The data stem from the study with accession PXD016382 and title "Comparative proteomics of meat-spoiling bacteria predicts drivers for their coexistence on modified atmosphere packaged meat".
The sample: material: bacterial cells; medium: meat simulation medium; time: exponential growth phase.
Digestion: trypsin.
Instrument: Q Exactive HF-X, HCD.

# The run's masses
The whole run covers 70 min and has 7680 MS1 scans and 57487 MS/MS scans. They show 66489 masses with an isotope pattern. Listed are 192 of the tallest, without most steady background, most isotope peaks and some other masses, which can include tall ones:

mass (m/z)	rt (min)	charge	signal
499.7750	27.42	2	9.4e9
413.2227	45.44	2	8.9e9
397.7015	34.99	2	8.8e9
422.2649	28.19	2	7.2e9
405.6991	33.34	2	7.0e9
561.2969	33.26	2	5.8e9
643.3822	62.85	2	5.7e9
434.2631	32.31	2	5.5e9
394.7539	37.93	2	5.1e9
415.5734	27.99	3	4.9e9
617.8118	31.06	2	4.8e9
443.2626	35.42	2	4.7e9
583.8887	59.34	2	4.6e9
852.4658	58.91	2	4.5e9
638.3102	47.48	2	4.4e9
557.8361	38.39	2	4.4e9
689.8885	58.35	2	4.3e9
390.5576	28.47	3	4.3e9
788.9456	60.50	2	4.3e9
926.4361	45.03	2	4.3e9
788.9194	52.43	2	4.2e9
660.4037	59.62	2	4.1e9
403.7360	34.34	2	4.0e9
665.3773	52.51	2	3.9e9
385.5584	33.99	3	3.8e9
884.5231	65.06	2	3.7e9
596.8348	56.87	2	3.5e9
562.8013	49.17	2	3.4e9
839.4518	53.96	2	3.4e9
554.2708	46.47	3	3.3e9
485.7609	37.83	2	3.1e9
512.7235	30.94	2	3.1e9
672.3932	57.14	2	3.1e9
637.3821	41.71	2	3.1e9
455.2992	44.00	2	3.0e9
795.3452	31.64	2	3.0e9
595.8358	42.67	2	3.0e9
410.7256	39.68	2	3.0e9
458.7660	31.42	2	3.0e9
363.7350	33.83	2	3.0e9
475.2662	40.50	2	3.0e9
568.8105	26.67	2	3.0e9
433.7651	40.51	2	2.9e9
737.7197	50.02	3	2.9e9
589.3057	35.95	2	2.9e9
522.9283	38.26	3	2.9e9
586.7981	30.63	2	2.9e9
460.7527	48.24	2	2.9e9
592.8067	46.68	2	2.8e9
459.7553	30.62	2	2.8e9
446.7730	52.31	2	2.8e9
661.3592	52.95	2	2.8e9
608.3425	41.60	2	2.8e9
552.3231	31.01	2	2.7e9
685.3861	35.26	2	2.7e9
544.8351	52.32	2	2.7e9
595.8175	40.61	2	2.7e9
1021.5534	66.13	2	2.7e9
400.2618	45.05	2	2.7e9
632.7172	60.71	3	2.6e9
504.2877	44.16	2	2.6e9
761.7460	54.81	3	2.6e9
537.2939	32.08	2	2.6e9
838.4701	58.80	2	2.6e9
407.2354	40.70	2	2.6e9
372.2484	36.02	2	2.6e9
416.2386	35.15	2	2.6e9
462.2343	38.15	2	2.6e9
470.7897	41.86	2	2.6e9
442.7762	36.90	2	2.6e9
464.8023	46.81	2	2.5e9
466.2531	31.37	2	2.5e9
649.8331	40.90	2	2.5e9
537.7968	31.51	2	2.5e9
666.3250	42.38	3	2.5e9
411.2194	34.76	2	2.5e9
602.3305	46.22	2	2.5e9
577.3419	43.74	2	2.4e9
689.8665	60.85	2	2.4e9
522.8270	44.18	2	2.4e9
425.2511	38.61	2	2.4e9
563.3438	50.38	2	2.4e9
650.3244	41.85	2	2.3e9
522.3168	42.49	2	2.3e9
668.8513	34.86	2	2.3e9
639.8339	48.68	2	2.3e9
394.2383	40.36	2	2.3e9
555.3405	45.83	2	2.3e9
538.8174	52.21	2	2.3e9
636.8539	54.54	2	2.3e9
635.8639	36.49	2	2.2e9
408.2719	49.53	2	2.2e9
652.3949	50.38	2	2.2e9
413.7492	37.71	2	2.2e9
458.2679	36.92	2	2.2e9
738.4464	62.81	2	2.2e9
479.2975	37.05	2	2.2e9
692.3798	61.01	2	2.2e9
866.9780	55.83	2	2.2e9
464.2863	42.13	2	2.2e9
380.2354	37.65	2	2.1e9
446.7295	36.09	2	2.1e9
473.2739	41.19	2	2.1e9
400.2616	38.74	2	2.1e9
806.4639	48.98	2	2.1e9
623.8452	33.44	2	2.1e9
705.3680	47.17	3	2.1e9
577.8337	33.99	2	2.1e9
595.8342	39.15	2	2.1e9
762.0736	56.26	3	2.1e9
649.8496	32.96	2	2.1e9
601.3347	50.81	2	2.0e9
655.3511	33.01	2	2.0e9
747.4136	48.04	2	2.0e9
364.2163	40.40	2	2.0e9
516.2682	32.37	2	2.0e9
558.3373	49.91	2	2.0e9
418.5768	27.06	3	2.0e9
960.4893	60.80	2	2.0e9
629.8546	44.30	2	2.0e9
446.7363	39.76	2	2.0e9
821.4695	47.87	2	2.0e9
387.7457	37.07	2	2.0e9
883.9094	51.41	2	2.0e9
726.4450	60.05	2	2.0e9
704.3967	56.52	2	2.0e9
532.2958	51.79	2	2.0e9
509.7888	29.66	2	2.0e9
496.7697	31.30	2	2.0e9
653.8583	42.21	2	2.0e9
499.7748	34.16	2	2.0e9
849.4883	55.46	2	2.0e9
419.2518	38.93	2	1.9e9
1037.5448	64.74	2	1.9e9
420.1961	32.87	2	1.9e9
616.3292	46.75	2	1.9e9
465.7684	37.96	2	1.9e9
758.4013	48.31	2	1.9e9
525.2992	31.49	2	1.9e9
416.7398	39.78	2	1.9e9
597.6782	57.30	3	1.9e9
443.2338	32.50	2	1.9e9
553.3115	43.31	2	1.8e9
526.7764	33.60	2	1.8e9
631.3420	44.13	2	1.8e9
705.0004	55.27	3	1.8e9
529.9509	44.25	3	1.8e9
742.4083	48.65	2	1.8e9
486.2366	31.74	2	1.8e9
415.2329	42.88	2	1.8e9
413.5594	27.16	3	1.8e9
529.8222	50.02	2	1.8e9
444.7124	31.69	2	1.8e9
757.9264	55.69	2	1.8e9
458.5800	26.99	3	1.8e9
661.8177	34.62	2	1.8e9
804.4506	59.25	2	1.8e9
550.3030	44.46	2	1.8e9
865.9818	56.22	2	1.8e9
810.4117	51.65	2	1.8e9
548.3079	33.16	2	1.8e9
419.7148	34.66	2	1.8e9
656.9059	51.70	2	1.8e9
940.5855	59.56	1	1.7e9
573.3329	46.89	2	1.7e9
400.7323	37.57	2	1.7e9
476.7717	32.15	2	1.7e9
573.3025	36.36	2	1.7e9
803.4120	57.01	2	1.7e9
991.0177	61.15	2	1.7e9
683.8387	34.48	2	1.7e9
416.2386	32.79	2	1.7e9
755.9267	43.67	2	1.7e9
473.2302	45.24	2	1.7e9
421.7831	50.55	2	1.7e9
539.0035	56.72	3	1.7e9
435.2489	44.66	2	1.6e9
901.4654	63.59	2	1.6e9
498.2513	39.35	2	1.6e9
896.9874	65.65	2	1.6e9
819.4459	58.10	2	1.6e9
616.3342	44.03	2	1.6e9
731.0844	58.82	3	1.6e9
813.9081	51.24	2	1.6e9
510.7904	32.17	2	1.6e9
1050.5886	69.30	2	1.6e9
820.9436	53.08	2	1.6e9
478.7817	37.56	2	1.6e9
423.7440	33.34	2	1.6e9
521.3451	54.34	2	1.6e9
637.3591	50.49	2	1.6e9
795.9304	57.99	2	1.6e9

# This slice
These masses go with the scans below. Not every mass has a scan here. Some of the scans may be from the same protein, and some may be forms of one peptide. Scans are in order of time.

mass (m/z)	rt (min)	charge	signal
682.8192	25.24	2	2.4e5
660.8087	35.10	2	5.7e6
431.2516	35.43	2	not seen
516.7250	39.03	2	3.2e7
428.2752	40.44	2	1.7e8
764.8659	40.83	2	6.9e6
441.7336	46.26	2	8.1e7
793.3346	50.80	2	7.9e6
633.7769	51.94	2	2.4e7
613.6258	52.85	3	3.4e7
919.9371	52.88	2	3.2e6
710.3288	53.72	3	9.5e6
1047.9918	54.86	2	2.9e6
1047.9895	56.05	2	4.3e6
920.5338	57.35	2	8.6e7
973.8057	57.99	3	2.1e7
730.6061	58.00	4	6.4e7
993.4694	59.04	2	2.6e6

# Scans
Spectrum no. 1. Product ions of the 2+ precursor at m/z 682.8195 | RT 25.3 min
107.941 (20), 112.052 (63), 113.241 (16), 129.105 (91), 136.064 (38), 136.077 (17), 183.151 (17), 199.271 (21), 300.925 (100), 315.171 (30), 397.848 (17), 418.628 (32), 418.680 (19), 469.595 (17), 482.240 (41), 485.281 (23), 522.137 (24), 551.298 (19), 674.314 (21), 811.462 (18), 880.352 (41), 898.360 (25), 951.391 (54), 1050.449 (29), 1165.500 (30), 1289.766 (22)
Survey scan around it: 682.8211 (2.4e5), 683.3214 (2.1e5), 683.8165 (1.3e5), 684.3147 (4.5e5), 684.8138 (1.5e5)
Rank 1: LKDQDQM(ox)EDAR
Confidence in the match: tentative
Peaks accounted for: 485.281 -> b4 | 880.352 -> y7

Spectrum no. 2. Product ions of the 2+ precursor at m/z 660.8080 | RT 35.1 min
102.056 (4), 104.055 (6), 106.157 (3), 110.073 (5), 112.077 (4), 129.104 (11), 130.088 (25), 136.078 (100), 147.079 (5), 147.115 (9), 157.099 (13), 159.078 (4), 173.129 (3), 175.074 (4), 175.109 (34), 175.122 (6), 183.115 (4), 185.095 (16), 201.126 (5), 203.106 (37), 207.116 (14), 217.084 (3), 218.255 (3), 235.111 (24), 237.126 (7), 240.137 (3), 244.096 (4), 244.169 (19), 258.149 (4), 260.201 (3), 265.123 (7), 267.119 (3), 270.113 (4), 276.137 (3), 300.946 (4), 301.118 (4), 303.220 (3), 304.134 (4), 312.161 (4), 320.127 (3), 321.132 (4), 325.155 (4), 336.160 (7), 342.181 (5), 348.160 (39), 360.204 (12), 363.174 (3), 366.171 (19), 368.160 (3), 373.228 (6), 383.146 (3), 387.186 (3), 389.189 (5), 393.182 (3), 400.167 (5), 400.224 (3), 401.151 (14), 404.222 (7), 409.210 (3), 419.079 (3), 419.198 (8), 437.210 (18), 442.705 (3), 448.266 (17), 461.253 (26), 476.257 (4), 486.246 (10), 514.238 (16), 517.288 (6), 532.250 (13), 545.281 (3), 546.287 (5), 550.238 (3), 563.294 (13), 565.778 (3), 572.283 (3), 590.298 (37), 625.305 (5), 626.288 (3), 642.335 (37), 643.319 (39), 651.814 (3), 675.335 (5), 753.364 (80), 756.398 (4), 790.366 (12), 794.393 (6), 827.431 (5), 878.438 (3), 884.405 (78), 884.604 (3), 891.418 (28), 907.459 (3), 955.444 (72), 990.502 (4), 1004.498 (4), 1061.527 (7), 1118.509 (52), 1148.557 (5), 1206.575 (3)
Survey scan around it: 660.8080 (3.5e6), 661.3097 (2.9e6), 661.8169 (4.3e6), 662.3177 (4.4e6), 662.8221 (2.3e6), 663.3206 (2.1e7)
Rank 1: TTYAMYETGQR
Confidence in the match: firm
Peaks accounted for: 102.056 -> E immonium | 104.055 -> M immonium | 136.078 -> Y immonium | 159.078 -> internal-TG | 175.109 -> a2 | 175.122 -> y1 | 185.095 -> b2-H2O | 203.106 -> b2 | 207.116 -> internal-YA-CO | 235.111 -> internal-YA | 237.126 -> internal-TY-CO | 265.123 -> internal-TY | 336.160 -> internal-TYA | 348.160 -> b3-H2O | 360.204 -> y3 | 366.171 -> b3 | 419.198 -> b4-H2O | 437.210 -> b4 | 442.705 -> y7 2+ | 461.253 -> y4 | 550.238 -> b5-H2O | 572.283 -> y5-H2O | 590.298 -> y5 | 753.364 -> y6 | 884.405 -> y7 | 955.444 -> y8 | 1118.509 -> y9

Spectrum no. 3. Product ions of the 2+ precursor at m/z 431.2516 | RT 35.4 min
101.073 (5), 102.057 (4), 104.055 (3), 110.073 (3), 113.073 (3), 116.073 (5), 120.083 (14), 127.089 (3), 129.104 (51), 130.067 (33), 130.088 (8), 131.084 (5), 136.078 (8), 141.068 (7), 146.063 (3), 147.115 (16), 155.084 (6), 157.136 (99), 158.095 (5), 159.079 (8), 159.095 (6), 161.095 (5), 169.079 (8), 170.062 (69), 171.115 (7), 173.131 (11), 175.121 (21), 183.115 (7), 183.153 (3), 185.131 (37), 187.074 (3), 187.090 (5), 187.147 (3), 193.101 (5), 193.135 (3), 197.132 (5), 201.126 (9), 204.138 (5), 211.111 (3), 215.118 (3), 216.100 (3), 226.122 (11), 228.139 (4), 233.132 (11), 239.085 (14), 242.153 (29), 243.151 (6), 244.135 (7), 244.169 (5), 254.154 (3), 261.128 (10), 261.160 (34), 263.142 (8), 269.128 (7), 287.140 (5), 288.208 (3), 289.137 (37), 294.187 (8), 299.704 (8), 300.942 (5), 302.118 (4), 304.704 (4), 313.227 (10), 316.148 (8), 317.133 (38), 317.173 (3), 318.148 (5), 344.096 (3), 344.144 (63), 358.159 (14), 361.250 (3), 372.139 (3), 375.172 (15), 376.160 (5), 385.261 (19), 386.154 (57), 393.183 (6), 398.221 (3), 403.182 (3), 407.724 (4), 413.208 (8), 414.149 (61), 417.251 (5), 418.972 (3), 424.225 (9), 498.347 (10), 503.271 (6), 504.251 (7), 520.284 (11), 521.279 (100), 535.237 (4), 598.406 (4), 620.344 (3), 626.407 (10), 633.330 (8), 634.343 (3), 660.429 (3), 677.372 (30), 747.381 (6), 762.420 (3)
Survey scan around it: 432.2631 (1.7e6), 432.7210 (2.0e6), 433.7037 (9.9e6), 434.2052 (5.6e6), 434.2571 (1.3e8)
Rank 1: ALGVPYNK
Confidence in the match: firm
Peaks accounted for: 129.104 -> y1-H2O | 130.088 -> y1-NH3 | 136.078 -> Y immonium | 147.115 -> y1 | 157.136 -> a2 | 185.131 -> b2 | 242.153 -> b3 | 243.151 -> y2-H2O | 244.135 -> y2-NH3 | 254.154 -> internal-GVP | 261.160 -> y2 | 375.172 -> internal-PYN | 424.225 -> y3 | 503.271 -> y4-H2O | 504.251 -> y4-NH3 | 521.279 -> y4 | 620.344 -> y5 | 677.372 -> y6

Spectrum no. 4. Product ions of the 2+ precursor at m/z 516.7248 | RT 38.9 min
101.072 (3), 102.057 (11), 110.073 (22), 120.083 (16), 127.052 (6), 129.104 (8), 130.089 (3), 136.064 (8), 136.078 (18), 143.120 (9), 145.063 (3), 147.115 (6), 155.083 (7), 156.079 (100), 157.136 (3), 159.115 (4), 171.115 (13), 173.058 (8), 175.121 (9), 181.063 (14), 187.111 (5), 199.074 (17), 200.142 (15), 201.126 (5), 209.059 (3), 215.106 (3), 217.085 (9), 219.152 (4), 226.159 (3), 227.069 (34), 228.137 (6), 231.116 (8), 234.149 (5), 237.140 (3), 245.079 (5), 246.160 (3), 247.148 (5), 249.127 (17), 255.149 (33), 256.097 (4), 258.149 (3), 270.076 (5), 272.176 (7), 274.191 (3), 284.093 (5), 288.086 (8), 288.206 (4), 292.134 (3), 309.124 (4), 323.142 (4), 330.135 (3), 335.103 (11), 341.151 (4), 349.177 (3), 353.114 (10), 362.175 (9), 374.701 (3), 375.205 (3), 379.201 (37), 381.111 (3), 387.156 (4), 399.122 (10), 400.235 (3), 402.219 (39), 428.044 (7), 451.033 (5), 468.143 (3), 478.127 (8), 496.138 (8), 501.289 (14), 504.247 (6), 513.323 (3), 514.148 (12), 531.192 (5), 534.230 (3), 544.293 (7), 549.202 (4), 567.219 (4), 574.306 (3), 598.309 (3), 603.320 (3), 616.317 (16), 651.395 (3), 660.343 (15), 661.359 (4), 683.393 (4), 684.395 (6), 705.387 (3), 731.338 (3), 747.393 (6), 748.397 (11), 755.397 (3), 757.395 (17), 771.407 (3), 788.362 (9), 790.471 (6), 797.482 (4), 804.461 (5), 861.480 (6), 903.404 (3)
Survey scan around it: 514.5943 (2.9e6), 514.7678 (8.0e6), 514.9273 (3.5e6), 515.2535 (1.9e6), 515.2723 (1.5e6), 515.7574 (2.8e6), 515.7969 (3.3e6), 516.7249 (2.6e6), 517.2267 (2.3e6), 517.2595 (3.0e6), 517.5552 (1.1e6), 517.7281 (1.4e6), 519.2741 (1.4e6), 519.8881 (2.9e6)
Rank 1: EDGDDVFVH
Confidence in the match: firm
Peaks accounted for: 102.057 -> a1 | 110.073 -> H immonium | 120.083 -> F immonium | 156.079 -> y1 | 217.085 -> a2 | 227.069 -> b2-H2O | 237.140 -> y2-H2O | 245.079 -> b2 | 255.149 -> y2 | 284.093 -> b3-H2O | 288.086 -> internal-DGD | 330.135 -> internal-DDV | 362.175 -> internal-DVF | 387.156 -> internal-GDDV | 399.122 -> b4-H2O | 402.219 -> y3 | 501.289 -> y4 | 514.148 -> b5-H2O | 598.309 -> y5-H2O | 616.317 -> y5 | 731.338 -> y6 | 788.362 -> y7 | 903.404 -> y8

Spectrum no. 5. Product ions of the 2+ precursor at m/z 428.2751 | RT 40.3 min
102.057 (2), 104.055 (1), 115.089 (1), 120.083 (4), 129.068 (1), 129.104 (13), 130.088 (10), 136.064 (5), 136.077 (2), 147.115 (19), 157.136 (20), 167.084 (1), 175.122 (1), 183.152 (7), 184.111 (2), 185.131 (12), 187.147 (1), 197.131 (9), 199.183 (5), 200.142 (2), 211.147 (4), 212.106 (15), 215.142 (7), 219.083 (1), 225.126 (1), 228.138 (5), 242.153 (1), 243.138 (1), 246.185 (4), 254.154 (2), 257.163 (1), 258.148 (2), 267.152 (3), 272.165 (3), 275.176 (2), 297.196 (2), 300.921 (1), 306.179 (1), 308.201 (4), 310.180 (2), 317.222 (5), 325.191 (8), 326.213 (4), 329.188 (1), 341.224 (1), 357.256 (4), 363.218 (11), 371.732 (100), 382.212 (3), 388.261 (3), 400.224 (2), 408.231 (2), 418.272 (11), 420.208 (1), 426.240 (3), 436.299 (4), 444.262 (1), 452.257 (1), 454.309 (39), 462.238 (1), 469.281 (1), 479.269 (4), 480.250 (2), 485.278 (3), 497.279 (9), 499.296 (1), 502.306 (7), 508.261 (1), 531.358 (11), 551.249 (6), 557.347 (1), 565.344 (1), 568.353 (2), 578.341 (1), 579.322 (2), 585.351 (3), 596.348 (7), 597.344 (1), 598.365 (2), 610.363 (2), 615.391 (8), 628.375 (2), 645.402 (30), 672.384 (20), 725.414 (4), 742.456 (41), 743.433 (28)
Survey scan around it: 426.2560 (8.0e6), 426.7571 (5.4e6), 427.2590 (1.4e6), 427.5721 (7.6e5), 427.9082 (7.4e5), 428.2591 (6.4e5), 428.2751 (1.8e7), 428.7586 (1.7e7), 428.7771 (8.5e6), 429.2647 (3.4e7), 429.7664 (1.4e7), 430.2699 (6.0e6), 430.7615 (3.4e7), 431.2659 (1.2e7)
Rank 1: IPNITAVK
Confidence in the match: firm
Peaks accounted for: 129.104 -> y1-H2O | 130.088 -> y1-NH3 | 147.115 -> y1 | 183.152 -> a2 | 184.111 -> internal-PN-CO | 187.147 -> internal-IT-CO | 197.131 -> internal-IT-H2O | 200.142 -> internal-NI-CO | 211.147 -> b2 | 212.106 -> internal-PN | 215.142 -> internal-IT | 228.138 -> internal-NI | 246.185 -> y2 | 254.154 -> internal-TAV-H2O | 272.165 -> internal-TAV | 297.196 -> a3 | 317.222 -> y3 | 325.191 -> b3 | 329.188 -> internal-NIT | 363.218 -> y7-NH3 2+ | 371.732 -> y7 2+ | 400.224 -> internal-NITA | 418.272 -> y4 | 426.240 -> internal-PNIT | 497.279 -> internal-PNITA | 531.358 -> y5 | 596.348 -> internal-PNITAV | 610.363 -> b6 | 628.375 -> y6-NH3 | 645.402 -> y6 | 742.456 -> y7

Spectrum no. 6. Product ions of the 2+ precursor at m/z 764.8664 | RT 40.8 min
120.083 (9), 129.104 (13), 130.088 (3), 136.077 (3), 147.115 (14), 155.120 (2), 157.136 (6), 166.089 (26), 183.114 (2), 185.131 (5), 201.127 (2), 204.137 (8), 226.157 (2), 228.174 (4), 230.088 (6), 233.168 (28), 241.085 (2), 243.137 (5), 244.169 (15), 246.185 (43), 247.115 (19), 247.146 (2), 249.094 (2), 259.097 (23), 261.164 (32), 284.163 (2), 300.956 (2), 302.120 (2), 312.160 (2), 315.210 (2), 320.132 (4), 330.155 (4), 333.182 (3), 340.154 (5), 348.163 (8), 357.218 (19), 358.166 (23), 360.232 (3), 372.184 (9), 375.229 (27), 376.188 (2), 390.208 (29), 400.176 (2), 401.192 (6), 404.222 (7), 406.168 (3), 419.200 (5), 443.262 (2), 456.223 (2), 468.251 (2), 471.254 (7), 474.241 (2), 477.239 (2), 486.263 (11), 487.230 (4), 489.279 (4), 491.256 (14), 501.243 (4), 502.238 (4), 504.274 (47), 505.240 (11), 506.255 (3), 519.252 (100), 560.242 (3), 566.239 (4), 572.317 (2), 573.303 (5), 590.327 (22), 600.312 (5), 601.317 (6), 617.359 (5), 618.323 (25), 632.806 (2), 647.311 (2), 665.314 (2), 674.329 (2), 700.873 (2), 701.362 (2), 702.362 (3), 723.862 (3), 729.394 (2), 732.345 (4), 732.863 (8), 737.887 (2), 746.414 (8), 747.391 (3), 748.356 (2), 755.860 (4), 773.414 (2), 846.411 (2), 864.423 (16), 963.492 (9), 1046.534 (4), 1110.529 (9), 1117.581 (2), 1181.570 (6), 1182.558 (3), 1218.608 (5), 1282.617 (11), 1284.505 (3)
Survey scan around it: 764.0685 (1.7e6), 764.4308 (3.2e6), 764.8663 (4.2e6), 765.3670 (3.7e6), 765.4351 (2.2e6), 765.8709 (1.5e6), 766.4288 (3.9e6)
Rank 1: VM(ox)TAM(ox)VTPFDAEGK
Confidence in the match: firm
Peaks accounted for: 120.083 -> F immonium | 129.104 -> y1-H2O | 130.088 -> y1-NH3 | 147.115 -> y1 | 183.114 -> b2-CH4SO | 204.137 -> y2 | 247.115 -> b2 | 284.163 -> b3-CH4SO | 330.155 -> b3-H2O | 333.182 -> y3 | 348.163 -> b3 | 401.192 -> b4-H2O | 404.222 -> y4 | 419.200 -> b4 | 501.243 -> y5-H2O | 502.238 -> b5-CH4SO | 519.252 -> y5 | 566.239 -> b5 | 632.806 -> y12-H2O 2+ | 665.314 -> b6 | 702.362 -> b7-CH4SO | 732.863 -> precursor-CH4SO 2+ | 755.860 -> precursor-H2O 2+ | 846.411 -> y8-H2O | 864.423 -> y8 | 963.492 -> y9 | 1046.534 -> y10-CH4SO | 1110.529 -> y10 | 1181.570 -> y11 | 1282.617 -> y12

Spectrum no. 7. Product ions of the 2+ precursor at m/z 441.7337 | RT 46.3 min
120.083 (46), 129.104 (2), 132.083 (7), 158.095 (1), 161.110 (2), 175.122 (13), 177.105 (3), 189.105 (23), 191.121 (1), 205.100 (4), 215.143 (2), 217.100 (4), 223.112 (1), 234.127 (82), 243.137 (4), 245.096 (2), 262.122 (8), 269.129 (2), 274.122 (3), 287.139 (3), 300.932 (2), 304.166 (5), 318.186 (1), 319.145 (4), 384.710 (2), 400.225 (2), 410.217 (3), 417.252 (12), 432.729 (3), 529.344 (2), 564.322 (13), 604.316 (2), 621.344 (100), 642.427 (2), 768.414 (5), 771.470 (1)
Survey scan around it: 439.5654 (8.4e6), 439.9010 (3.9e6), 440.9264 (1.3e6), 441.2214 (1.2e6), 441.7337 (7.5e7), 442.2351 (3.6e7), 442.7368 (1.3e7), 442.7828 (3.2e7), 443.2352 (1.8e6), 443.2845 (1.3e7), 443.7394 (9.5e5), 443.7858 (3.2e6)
Rank 1: (cam)-GFGFIER
Confidence in the match: good
Peaks accounted for: 120.083 -> F immonium | 158.095 -> y1-NH3 | 175.122 -> y1 | 177.105 -> internal-FG-CO | 205.100 -> internal-FG | 215.143 -> internal-IE-CO | 234.127 -> a2 | 243.137 -> internal-IE | 262.122 -> b2 | 287.139 -> y2-NH3 | 304.166 -> y2 | 318.186 -> internal-GFI | 319.145 -> b3 | 384.710 -> y6 2+ | 400.225 -> y3-NH3 | 417.252 -> y3 | 432.729 -> precursor-H2O 2+ | 564.322 -> y4 | 604.316 -> y5-NH3 | 621.344 -> y5 | 768.414 -> y6

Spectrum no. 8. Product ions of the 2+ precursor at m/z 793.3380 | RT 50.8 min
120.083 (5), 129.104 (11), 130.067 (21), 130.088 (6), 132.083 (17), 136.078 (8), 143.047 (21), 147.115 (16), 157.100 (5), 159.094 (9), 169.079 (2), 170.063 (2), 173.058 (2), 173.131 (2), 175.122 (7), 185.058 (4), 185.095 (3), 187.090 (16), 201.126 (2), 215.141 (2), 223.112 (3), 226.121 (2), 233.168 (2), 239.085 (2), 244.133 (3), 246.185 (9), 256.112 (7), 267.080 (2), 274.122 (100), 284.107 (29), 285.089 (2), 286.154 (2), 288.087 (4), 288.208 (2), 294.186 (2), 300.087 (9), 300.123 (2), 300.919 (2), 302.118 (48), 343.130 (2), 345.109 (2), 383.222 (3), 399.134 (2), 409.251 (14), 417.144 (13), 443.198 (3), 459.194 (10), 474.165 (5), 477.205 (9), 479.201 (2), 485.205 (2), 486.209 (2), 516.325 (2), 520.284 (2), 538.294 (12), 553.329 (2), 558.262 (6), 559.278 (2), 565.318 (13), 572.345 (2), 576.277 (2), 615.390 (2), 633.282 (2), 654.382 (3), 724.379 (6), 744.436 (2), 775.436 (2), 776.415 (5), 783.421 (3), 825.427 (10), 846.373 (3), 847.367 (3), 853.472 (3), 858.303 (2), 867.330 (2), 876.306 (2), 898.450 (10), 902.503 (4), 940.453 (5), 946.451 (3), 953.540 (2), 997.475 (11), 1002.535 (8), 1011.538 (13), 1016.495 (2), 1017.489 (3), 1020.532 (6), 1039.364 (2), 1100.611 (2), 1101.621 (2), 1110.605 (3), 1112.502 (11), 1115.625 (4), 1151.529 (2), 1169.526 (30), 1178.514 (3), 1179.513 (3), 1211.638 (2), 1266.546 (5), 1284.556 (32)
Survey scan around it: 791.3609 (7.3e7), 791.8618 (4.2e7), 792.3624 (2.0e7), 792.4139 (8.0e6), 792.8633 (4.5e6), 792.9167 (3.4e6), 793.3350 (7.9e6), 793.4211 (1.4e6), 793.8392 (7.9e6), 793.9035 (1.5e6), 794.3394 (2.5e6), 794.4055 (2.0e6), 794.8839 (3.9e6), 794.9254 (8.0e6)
Rank 1: unidentified

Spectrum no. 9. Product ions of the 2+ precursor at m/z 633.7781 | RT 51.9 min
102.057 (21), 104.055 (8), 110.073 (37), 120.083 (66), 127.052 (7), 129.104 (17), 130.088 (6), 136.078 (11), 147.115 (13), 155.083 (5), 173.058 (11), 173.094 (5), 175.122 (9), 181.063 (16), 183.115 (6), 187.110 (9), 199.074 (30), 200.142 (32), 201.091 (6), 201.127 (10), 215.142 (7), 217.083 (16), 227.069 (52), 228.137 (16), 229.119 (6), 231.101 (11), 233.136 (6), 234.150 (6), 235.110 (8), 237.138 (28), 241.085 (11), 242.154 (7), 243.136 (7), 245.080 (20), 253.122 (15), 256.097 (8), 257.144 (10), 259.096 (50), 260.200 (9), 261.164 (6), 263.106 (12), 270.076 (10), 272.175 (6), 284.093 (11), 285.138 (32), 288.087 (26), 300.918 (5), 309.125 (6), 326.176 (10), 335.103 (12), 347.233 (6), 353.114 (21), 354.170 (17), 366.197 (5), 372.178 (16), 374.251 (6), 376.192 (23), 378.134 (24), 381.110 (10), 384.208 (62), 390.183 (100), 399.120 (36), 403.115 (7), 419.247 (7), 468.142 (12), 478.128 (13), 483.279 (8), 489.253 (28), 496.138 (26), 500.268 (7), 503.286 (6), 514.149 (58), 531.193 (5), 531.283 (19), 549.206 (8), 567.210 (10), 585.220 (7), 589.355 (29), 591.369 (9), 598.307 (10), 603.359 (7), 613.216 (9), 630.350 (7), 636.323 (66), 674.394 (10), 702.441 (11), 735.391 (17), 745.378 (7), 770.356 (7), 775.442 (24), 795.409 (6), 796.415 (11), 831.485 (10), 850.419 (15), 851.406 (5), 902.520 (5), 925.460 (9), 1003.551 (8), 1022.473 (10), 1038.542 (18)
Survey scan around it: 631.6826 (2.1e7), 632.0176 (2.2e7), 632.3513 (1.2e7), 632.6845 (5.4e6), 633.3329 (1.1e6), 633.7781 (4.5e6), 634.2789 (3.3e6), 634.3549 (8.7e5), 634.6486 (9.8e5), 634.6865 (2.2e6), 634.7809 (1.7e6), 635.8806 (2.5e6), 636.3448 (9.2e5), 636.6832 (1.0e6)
Compared with scan 4, this peptide measures about 234.11 Da heavier. Recurring here: scan 4's b2. Shifted by that mass: that scan's y1 to 390.183 (y3 here), y2 to 489.253 (y4 here), y3 to 636.323 (y5 here), y4 to 735.391 (y6 here), y5 to 850.419 (y7 here).
Rank 1: EDGDDVFVHFS
Confidence in the match: firm
Peaks accounted for: 102.057 -> a1 | 110.073 -> H immonium | 120.083 -> F immonium | 217.083 -> a2 | 227.069 -> b2-H2O | 235.110 -> y2-H2O | 245.080 -> b2 | 253.122 -> y2 | 284.093 -> b3-H2O | 288.087 -> internal-DGD | 384.208 -> internal-FVH | 390.183 -> y3 | 399.120 -> b4-H2O | 403.115 -> internal-DGDD | 483.279 -> internal-VFVH | 489.253 -> y4 | 514.149 -> b5-H2O | 531.283 -> internal-FVHF | 613.216 -> b6-H2O | 636.323 -> y5 | 735.391 -> y6 | 850.419 -> y7 | 1022.473 -> y9

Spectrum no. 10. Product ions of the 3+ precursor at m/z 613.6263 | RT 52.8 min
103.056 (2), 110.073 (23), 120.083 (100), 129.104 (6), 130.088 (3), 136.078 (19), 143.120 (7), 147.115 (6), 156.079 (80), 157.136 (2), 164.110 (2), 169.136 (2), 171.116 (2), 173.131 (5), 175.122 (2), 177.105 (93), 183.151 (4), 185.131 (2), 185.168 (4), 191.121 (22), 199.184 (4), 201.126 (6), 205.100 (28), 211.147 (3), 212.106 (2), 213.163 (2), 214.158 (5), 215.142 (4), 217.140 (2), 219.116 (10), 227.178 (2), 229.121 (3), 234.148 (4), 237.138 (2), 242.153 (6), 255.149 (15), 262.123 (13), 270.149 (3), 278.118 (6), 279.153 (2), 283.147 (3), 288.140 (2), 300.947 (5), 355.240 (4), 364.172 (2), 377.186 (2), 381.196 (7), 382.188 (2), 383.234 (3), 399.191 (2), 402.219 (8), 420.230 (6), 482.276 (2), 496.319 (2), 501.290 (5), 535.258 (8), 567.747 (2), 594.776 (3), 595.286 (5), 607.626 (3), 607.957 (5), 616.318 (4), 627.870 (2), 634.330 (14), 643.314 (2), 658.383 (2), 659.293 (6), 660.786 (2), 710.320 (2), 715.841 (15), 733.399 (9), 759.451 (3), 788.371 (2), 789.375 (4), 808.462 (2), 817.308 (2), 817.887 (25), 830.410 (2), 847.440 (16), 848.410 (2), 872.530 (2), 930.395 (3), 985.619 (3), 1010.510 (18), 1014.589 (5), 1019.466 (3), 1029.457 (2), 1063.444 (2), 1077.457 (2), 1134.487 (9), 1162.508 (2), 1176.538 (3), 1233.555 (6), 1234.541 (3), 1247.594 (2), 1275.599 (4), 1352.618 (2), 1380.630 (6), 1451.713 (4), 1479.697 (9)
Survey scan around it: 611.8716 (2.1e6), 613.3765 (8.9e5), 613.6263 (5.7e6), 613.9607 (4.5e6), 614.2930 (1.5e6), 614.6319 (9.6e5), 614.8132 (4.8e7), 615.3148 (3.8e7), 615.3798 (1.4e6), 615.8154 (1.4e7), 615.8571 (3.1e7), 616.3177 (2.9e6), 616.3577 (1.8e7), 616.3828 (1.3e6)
Compared with scan 4, this peptide measures about 806.42 Da heavier. The peaks in common include scan 4's y1, y2, y3, y4, y5 and y7.
Rank 1: GFGFIEREDGDDVFVH
Confidence in the match: firm
Peaks accounted for: 110.073 -> H immonium | 120.083 -> F immonium | 156.079 -> y1 | 177.105 -> a2 | 205.100 -> b2 | 237.138 -> y2-H2O | 255.149 -> y2 | 262.123 -> b3 | 402.219 -> y3 | 501.290 -> y4 | 594.776 -> y10 2+ | 607.626 -> precursor-H2O 3+ | 607.957 -> precursor-H2O 3+ 13C | 616.318 -> y5 | 659.293 -> y11 2+ | 660.786 -> b12-H2O 2+ | 710.320 -> b13-H2O 2+ | 715.841 -> y12 2+ | 788.371 -> y7 | 789.375 -> y13 2+ | 817.887 -> y14 2+

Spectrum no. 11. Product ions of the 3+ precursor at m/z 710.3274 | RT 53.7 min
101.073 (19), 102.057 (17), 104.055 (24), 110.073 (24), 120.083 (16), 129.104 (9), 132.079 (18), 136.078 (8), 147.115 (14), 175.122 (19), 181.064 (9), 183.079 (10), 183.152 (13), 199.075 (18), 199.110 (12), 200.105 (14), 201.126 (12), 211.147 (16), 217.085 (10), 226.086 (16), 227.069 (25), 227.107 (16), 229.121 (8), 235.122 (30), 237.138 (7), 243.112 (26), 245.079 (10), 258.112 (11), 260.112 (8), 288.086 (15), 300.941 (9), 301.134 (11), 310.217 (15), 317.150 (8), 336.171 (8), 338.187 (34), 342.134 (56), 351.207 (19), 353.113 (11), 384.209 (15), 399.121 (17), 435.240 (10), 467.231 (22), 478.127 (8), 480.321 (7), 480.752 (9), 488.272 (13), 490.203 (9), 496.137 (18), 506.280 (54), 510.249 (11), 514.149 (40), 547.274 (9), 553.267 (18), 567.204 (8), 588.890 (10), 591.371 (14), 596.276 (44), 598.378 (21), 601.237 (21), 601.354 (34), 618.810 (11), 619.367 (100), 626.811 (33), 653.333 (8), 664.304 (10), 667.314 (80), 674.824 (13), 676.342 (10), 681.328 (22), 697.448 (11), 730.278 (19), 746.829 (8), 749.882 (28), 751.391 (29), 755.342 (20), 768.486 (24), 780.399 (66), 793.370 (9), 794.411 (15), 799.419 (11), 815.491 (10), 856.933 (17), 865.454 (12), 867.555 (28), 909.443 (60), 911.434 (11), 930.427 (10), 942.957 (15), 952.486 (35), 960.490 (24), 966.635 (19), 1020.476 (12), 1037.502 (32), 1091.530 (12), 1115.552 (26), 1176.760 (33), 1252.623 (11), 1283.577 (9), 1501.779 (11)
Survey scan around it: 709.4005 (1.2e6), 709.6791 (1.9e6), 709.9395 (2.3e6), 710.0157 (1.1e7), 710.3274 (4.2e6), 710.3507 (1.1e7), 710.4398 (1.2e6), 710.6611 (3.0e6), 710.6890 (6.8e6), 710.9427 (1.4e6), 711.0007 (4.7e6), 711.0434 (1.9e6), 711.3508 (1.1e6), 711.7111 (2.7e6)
Rank 1: EDGDDVFVH(ox)FSAIQSDGFK
Confidence in the match: tentative
Peaks accounted for: 101.073 -> Q immonium | 102.057 -> a1 | 110.073 -> H immonium | 120.083 -> F immonium | 129.104 -> y1-H2O | 147.115 -> y1 | 217.085 -> a2 | 227.069 -> b2-H2O | 245.079 -> b2 | 288.086 -> internal-DGD | 351.207 -> y3 | 399.121 -> b4-H2O | 514.149 -> b5-H2O | 547.274 -> internal-FVH(ox)F | 553.267 -> y5 | 626.811 -> y11 2+ | 664.304 -> y6-NH3 | 667.314 -> y18 3+ | 676.342 -> y12 2+ | 681.328 -> y6 | 749.882 -> y13 2+ | 794.411 -> y7 | 799.419 -> y14 2+ | 856.933 -> y15 2+ | 865.454 -> y8 | 942.957 -> y17 2+ | 952.486 -> y9 | 1252.623 -> y11

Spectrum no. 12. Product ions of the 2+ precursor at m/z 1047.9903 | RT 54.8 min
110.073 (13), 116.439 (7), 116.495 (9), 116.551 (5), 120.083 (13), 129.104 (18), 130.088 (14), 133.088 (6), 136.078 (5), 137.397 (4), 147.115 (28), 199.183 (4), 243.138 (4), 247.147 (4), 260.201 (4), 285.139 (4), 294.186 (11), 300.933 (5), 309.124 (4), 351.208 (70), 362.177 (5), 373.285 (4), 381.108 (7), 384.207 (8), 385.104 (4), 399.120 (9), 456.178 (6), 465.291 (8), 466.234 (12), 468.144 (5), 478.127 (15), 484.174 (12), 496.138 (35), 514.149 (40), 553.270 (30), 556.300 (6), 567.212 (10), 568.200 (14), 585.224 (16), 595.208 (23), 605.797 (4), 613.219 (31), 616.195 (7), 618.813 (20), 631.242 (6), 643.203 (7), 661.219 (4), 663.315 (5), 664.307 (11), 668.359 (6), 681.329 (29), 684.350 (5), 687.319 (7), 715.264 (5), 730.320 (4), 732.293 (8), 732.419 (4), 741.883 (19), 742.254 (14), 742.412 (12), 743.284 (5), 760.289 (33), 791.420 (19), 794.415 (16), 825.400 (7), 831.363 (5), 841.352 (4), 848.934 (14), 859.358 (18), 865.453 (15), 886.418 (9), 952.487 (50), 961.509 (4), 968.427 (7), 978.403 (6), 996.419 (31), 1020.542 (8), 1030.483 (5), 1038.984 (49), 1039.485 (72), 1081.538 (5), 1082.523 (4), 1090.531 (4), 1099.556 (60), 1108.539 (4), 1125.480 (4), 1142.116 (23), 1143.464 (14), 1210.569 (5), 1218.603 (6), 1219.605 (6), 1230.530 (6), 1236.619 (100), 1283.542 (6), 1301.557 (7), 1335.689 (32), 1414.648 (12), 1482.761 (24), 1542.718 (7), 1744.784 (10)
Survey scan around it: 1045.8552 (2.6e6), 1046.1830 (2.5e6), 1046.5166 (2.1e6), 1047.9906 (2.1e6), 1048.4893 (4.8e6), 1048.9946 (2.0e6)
Rank 1: (pyro)-EDGDDVFVHFSAIQSDGFK
Confidence in the match: fair
Peaks accounted for: 110.073 -> H immonium | 120.083 -> F immonium | 129.104 -> y1-H2O | 130.088 -> y1-NH3 | 147.115 -> y1 | 247.147 -> internal-VF | 285.139 -> internal-HF | 294.186 -> y2 | 351.208 -> y3 | 362.177 -> internal-DVF | 381.108 -> b4-H2O | 384.207 -> internal-FVH | 399.120 -> b4 | 466.234 -> y4 | 496.138 -> b5-H2O | 514.149 -> b5 | 553.270 -> y5 | 585.224 -> a6 | 595.208 -> b6-H2O | 613.219 -> b6 | 618.813 -> y11 2+ | 663.315 -> y6-H2O | 664.307 -> y6-NH3 | 681.329 -> y6 | 732.293 -> a7 | 741.883 -> y13 2+ | 760.289 -> b7 | 791.420 -> y14 2+ | 794.415 -> y7 | 831.363 -> a8 | 841.352 -> b8-H2O | 848.934 -> y15 2+ | 859.358 -> b8 | 865.453 -> y8 | 952.487 -> y9 | 968.427 -> a9 | 978.403 -> b9-H2O | 996.419 -> b9 | 1038.984 -> precursor-H2O 2+ | 1039.485 -> precursor-NH3 2+ | 1081.538 -> y10-H2O | 1082.523 -> y10-NH3 | 1099.556 -> y10 | 1125.480 -> b10-H2O | 1218.603 -> y11-H2O | 1219.605 -> y11-H2O 13C | 1230.530 -> b11 | 1236.619 -> y11 | 1283.542 -> b12-H2O | 1301.557 -> b12 | 1335.689 -> y12 | 1414.648 -> b13 | 1482.761 -> y13 | 1542.718 -> b14 | 1744.784 -> b16

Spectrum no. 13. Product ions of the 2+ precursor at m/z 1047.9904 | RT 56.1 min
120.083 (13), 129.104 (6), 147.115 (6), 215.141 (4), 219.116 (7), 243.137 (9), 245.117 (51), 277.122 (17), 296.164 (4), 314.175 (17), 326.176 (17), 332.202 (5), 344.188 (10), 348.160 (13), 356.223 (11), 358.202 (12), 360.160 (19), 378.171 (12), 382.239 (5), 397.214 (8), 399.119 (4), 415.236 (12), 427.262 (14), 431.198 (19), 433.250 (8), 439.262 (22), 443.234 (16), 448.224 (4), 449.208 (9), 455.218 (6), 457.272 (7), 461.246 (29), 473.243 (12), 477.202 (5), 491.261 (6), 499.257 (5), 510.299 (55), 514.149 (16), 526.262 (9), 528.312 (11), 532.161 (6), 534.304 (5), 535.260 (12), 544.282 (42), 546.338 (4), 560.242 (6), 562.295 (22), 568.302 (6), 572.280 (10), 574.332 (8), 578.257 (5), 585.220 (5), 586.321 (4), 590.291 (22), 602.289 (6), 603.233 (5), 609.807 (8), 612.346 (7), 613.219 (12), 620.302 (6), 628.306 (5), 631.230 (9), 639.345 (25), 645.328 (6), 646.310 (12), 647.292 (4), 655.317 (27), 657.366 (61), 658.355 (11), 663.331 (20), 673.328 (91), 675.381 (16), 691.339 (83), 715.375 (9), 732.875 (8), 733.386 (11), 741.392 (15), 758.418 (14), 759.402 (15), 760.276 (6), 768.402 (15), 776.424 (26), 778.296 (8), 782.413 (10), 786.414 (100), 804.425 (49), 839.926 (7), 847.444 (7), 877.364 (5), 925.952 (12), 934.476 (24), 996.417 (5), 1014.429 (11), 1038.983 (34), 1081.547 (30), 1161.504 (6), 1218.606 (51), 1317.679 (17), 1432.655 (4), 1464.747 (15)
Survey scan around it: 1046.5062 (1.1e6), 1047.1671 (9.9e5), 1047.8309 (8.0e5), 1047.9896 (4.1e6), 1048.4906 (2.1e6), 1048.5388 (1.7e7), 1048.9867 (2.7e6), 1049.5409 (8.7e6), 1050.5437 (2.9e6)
Relative to scan 9, this peptide measures about 828.42 Da heavier. Moved by the same mass: that scan's y2 to 1081.547 (y10 here), y3 to 1218.606 (y11 here), y4 to 1317.679 (y12 here), y5 to 1464.747 (y13 here).
Rank 1: EDGDDVFVHFSAIQSD(-h2o)GFK
Confidence in the match: fair
Other contenders: EDGDDVFVHFSAIQS(-h2o)DGFK, speculative
The peaks do not settle the modification site.
Peaks accounted for (best match): 120.083 -> F immonium | 129.104 -> y1-H2O | 147.115 -> y1 | 399.119 -> b4-H2O | 431.198 -> y4-NH3 | 448.224 -> y4 | 461.246 -> internal-DVFV | 477.202 -> internal-DDVF | 514.149 -> b5-H2O | 532.161 -> b5 | 535.260 -> y5 | 603.233 -> a6 | 609.807 -> y11 2+ | 613.219 -> b6-H2O | 631.230 -> b6 | 732.875 -> y13 2+ | 778.296 -> b7 | 782.413 -> y14 2+ | 839.926 -> y15 2+ | 847.444 -> y8 | 877.364 -> b8 | 925.952 -> y17 2+ | 934.476 -> y9 | 996.417 -> b9-H2O | 1014.429 -> b9 | 1038.983 -> precursor-H2O 2+ | 1081.547 -> y10 | 1161.504 -> b10 | 1218.606 -> y11 | 1317.679 -> y12 | 1432.655 -> b13 | 1464.747 -> y13

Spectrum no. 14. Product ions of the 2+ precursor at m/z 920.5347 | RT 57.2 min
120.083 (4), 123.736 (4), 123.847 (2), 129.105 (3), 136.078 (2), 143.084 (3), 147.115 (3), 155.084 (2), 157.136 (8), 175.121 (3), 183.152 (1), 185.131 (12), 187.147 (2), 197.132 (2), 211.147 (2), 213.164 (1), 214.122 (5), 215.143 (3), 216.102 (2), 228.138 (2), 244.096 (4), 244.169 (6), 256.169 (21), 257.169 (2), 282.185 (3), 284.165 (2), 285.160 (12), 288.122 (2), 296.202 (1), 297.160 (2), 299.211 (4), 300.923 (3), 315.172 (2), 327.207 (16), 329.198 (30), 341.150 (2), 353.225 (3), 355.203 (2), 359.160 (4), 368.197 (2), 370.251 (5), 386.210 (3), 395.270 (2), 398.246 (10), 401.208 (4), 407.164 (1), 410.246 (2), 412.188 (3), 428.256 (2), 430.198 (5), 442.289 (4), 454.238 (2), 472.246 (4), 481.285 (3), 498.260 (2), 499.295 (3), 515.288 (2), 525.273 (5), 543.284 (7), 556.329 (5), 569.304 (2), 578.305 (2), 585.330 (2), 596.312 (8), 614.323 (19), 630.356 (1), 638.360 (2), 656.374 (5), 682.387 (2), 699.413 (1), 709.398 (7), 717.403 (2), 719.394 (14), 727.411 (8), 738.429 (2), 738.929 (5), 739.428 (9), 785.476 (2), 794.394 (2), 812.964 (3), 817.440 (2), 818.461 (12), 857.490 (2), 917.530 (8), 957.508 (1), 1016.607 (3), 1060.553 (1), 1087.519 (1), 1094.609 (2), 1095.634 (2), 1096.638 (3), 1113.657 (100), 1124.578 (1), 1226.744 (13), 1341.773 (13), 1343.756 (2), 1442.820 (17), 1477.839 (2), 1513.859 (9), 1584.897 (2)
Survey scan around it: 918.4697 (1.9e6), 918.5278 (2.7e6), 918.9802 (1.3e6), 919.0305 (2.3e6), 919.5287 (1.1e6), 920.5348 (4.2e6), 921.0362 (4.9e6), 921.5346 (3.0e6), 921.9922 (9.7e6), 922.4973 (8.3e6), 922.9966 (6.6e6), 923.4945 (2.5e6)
Rank 1: AIAAATDLPVVVYNIPGR
Confidence in the match: firm
Peaks accounted for: 136.078 -> Y immonium | 143.084 -> internal-AA | 155.084 -> internal-PG | 157.136 -> a2 | 175.121 -> y1 | 183.152 -> internal-LP-CO | 185.131 -> b2 | 197.132 -> internal-PV | 211.147 -> internal-LP | 214.122 -> internal-AAA | 228.138 -> internal-NI | 256.169 -> b3 | 288.122 -> internal-ATD | 296.202 -> internal-PVV | 299.211 -> a4 | 315.172 -> internal-AAAT | 327.207 -> b4 | 329.198 -> y3 | 359.160 -> internal-AATD | 370.251 -> a5 | 395.270 -> internal-PVVV | 398.246 -> b5 | 401.208 -> internal-ATDL | 481.285 -> b6-H2O | 499.295 -> b6 | 556.329 -> y5 | 596.312 -> b7-H2O | 614.323 -> b7 | 699.413 -> a8 | 709.398 -> b8-H2O | 719.394 -> y6 | 727.411 -> b8 | 818.461 -> y7 | 917.530 -> y8 | 1016.607 -> y9 | 1096.638 -> y10-NH3 | 1113.657 -> y10 | 1226.744 -> y11 | 1341.773 -> y12 | 1442.820 -> y13 | 1513.859 -> y14 | 1584.897 -> y15

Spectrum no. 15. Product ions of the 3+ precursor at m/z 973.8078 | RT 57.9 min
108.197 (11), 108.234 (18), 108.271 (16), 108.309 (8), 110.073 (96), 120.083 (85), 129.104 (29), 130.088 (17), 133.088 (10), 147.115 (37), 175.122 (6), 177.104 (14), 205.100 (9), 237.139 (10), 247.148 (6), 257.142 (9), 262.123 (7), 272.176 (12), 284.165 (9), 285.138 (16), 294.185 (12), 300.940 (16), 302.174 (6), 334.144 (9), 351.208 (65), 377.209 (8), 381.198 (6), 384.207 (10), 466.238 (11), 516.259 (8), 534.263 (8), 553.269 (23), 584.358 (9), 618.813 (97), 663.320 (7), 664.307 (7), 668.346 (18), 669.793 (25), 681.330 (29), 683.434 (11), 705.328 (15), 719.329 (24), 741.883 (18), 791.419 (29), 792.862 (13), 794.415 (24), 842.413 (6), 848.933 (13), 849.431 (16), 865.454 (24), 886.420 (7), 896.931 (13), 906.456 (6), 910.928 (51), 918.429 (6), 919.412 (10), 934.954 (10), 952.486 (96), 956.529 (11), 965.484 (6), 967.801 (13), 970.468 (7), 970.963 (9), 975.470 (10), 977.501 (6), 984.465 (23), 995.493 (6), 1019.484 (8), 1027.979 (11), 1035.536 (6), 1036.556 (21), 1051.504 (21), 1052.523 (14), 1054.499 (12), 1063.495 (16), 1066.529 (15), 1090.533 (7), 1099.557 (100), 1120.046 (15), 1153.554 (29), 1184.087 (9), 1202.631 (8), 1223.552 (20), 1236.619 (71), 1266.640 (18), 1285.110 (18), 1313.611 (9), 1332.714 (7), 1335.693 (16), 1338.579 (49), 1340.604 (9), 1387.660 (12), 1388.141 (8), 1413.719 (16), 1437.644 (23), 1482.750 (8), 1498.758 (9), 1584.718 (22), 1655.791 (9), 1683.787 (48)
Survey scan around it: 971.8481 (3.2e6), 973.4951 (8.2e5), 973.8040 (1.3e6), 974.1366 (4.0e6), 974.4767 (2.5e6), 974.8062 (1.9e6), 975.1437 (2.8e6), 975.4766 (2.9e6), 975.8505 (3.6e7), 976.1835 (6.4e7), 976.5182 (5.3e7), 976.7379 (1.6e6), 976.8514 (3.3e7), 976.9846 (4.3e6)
Against scan 10, the neutral mass is about 1080.54 Da heavier. The peaks in common include that scan's b2 and b3. Moved by the same mass: that scan's y1 to 1236.619 (y11 here), y2 to 1335.693 (y12 here), y3 to 1482.750 (y13 here).
Rank 1: GFGFIEREDGDDVFVHFSAIQSDGFK
Confidence in the match: firm
Peaks accounted for: 110.073 -> H immonium | 120.083 -> F immonium | 129.104 -> y1-H2O | 130.088 -> y1-NH3 | 147.115 -> y1 | 177.104 -> a2 | 205.100 -> b2 | 237.139 -> internal-VH | 247.148 -> internal-VF | 257.142 -> internal-HF-CO | 262.123 -> b3 | 285.138 -> internal-HF | 294.185 -> y2 | 351.208 -> y3 | 384.207 -> internal-FVH | 466.238 -> y4 | 553.269 -> y5 | 618.813 -> y11 2+ | 663.320 -> y6-H2O | 664.307 -> y6-NH3 | 668.346 -> y12 2+ | 669.793 -> b12 2+ | 681.330 -> y6 | 719.329 -> b13 2+ | 741.883 -> y13 2+ | 791.419 -> y14 2+ | 792.862 -> b14 2+ | 794.415 -> y7 | 848.933 -> y15 2+ | 849.431 -> y15 2+ 13C | 865.454 -> y8 | 910.928 -> b16 2+ | 934.954 -> y17 2+ | 952.486 -> y9 | 967.801 -> precursor-H2O 3+ | 984.465 -> b17 2+ | 1027.979 -> b18 2+ | 1051.504 -> b9 | 1054.499 -> b19-H2O 2+ | 1063.495 -> b19 2+ | 1099.557 -> y10 | 1120.046 -> b20 2+ | 1223.552 -> b11 | 1236.619 -> y11 | 1285.110 -> b23 2+ | 1313.611 -> b24 2+ | 1335.693 -> y12 | 1338.579 -> b12 | 1437.644 -> b13 | 1482.750 -> y13 | 1584.718 -> b14 | 1655.791 -> a15 | 1683.787 -> b15

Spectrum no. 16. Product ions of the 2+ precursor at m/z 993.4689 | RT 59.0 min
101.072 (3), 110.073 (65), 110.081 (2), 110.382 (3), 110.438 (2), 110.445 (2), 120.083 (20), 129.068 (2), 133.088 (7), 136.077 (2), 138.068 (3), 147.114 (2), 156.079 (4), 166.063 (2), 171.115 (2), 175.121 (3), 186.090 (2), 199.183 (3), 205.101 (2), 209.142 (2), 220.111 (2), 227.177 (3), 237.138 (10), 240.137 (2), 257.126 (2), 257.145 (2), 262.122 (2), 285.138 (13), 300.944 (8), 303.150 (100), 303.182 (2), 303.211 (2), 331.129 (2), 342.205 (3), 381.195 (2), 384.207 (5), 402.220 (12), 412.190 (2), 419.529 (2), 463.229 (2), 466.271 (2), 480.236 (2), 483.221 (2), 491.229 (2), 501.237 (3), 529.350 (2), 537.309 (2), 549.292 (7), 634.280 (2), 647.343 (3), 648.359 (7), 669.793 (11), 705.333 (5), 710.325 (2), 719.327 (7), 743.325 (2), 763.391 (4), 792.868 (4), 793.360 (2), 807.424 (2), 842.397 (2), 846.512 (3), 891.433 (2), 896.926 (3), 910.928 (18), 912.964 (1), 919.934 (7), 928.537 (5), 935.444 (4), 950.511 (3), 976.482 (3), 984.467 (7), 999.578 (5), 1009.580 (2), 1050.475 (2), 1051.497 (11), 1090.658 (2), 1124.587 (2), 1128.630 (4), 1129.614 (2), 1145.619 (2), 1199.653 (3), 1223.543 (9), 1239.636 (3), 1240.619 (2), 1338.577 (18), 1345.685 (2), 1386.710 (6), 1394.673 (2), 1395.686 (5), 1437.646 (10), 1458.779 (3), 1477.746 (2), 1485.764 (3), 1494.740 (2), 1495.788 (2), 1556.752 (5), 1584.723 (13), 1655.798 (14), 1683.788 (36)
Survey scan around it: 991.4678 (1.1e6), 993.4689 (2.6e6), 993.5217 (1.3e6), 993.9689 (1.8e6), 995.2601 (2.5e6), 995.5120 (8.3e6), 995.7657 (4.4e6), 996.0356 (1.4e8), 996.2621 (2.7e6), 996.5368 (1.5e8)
Relative to scan 10, the neutral mass is about 147.07 Da heavier. Shared peaks include that scan's b2 and b3. Shifted by that mass: scan 10's y1 to 303.150 (y2 here), y2 to 402.220 (y3 here), y3 to 549.292 (y4 here), y4 to 648.359 (y5 here), y5 to 763.391 (y6 here).
Rank 1: GFGFIEREDGDDVFVHF
Confidence in the match: firm
Peaks accounted for: 110.073 -> H immonium | 120.083 -> F immonium | 205.101 -> b2 | 209.142 -> internal-VH-CO | 237.138 -> internal-VH | 262.122 -> b3 | 285.138 -> y2-H2O | 303.150 -> y2 | 384.207 -> y3-H2O | 402.220 -> y3 | 549.292 -> y4 | 648.359 -> y5 | 669.793 -> b12 2+ | 710.325 -> b13-H2O 2+ | 719.327 -> b13 2+ | 763.391 -> y6 | 792.868 -> b14 2+ | 807.424 -> b7 | 842.397 -> b15 2+ | 891.433 -> y15 2+ | 910.928 -> b16 2+ | 935.444 -> y8 | 984.467 -> precursor-H2O 2+ | 1050.475 -> y9 | 1051.497 -> b9 | 1223.543 -> b11 | 1338.577 -> b12 | 1437.646 -> b13 | 1584.723 -> b14 | 1655.798 -> a15 | 1683.788 -> b15

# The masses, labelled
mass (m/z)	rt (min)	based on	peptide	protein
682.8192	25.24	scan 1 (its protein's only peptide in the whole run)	LKDQDQM(ox)EDAR (uncertain)	NYN domain-containing protein (A0AAW9JRW9), if the peptide is right (rests on one peptide)
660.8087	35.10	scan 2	TTYAMYETGQR	Putative HTH-type transcriptional regulator AnsR (A0A1D2KSM2)
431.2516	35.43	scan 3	ALGVPYNK	artQ
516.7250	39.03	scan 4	EDGDDVFVH	cspC
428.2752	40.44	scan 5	IPNITAVK	dapA
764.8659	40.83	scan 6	VM(ox)TAM(ox)VTPFDAEGK	dapA
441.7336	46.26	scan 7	(cam)-GFGFIER	cspC
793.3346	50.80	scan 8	unknown	-
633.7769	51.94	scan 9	EDGDDVFVHFS	cspC
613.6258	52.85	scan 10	GFGFIEREDGDDVFVH	cspC
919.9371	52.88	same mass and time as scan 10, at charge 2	GFGFIEREDGDDVFVH	cspC
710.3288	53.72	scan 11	EDGDDVFVH(ox)FSAIQSDGFK (only a guess)	cspC, if the peptide is right
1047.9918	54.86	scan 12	(pyro)-EDGDDVFVHFSAIQSDGFK (uncertain)	cspC, if the peptide is right
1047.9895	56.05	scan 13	EDGDDVFVHFSAIQSD(-h2o)GFK (site uncertain)	cspC
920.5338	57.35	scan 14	AIAAATDLPVVVYNIPGR	dapA
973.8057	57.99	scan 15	GFGFIEREDGDDVFVHFSAIQSDGFK	cspC
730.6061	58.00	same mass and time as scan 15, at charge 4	GFGFIEREDGDDVFVHFSAIQSDGFK	cspC
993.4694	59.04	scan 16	GFGFIEREDGDDVFVHF	cspC

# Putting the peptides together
- Scans 4, 7, 9, 10, 13, 15 and 16: 7 peptides of Cold-shock protein (cspC, A0A1D2KNC0). These scans cover residues 14-39 of its 66 residues. Scans 11 and 12 may belong here too.
- Scans 5, 6 and 14: 3 peptides of 4-hydroxy-tetrahydrodipicolinate synthase (dapA, A0A2X0RXX7). These scans cover residues 6-19, 122-139 and 155-162 of its 294 residues.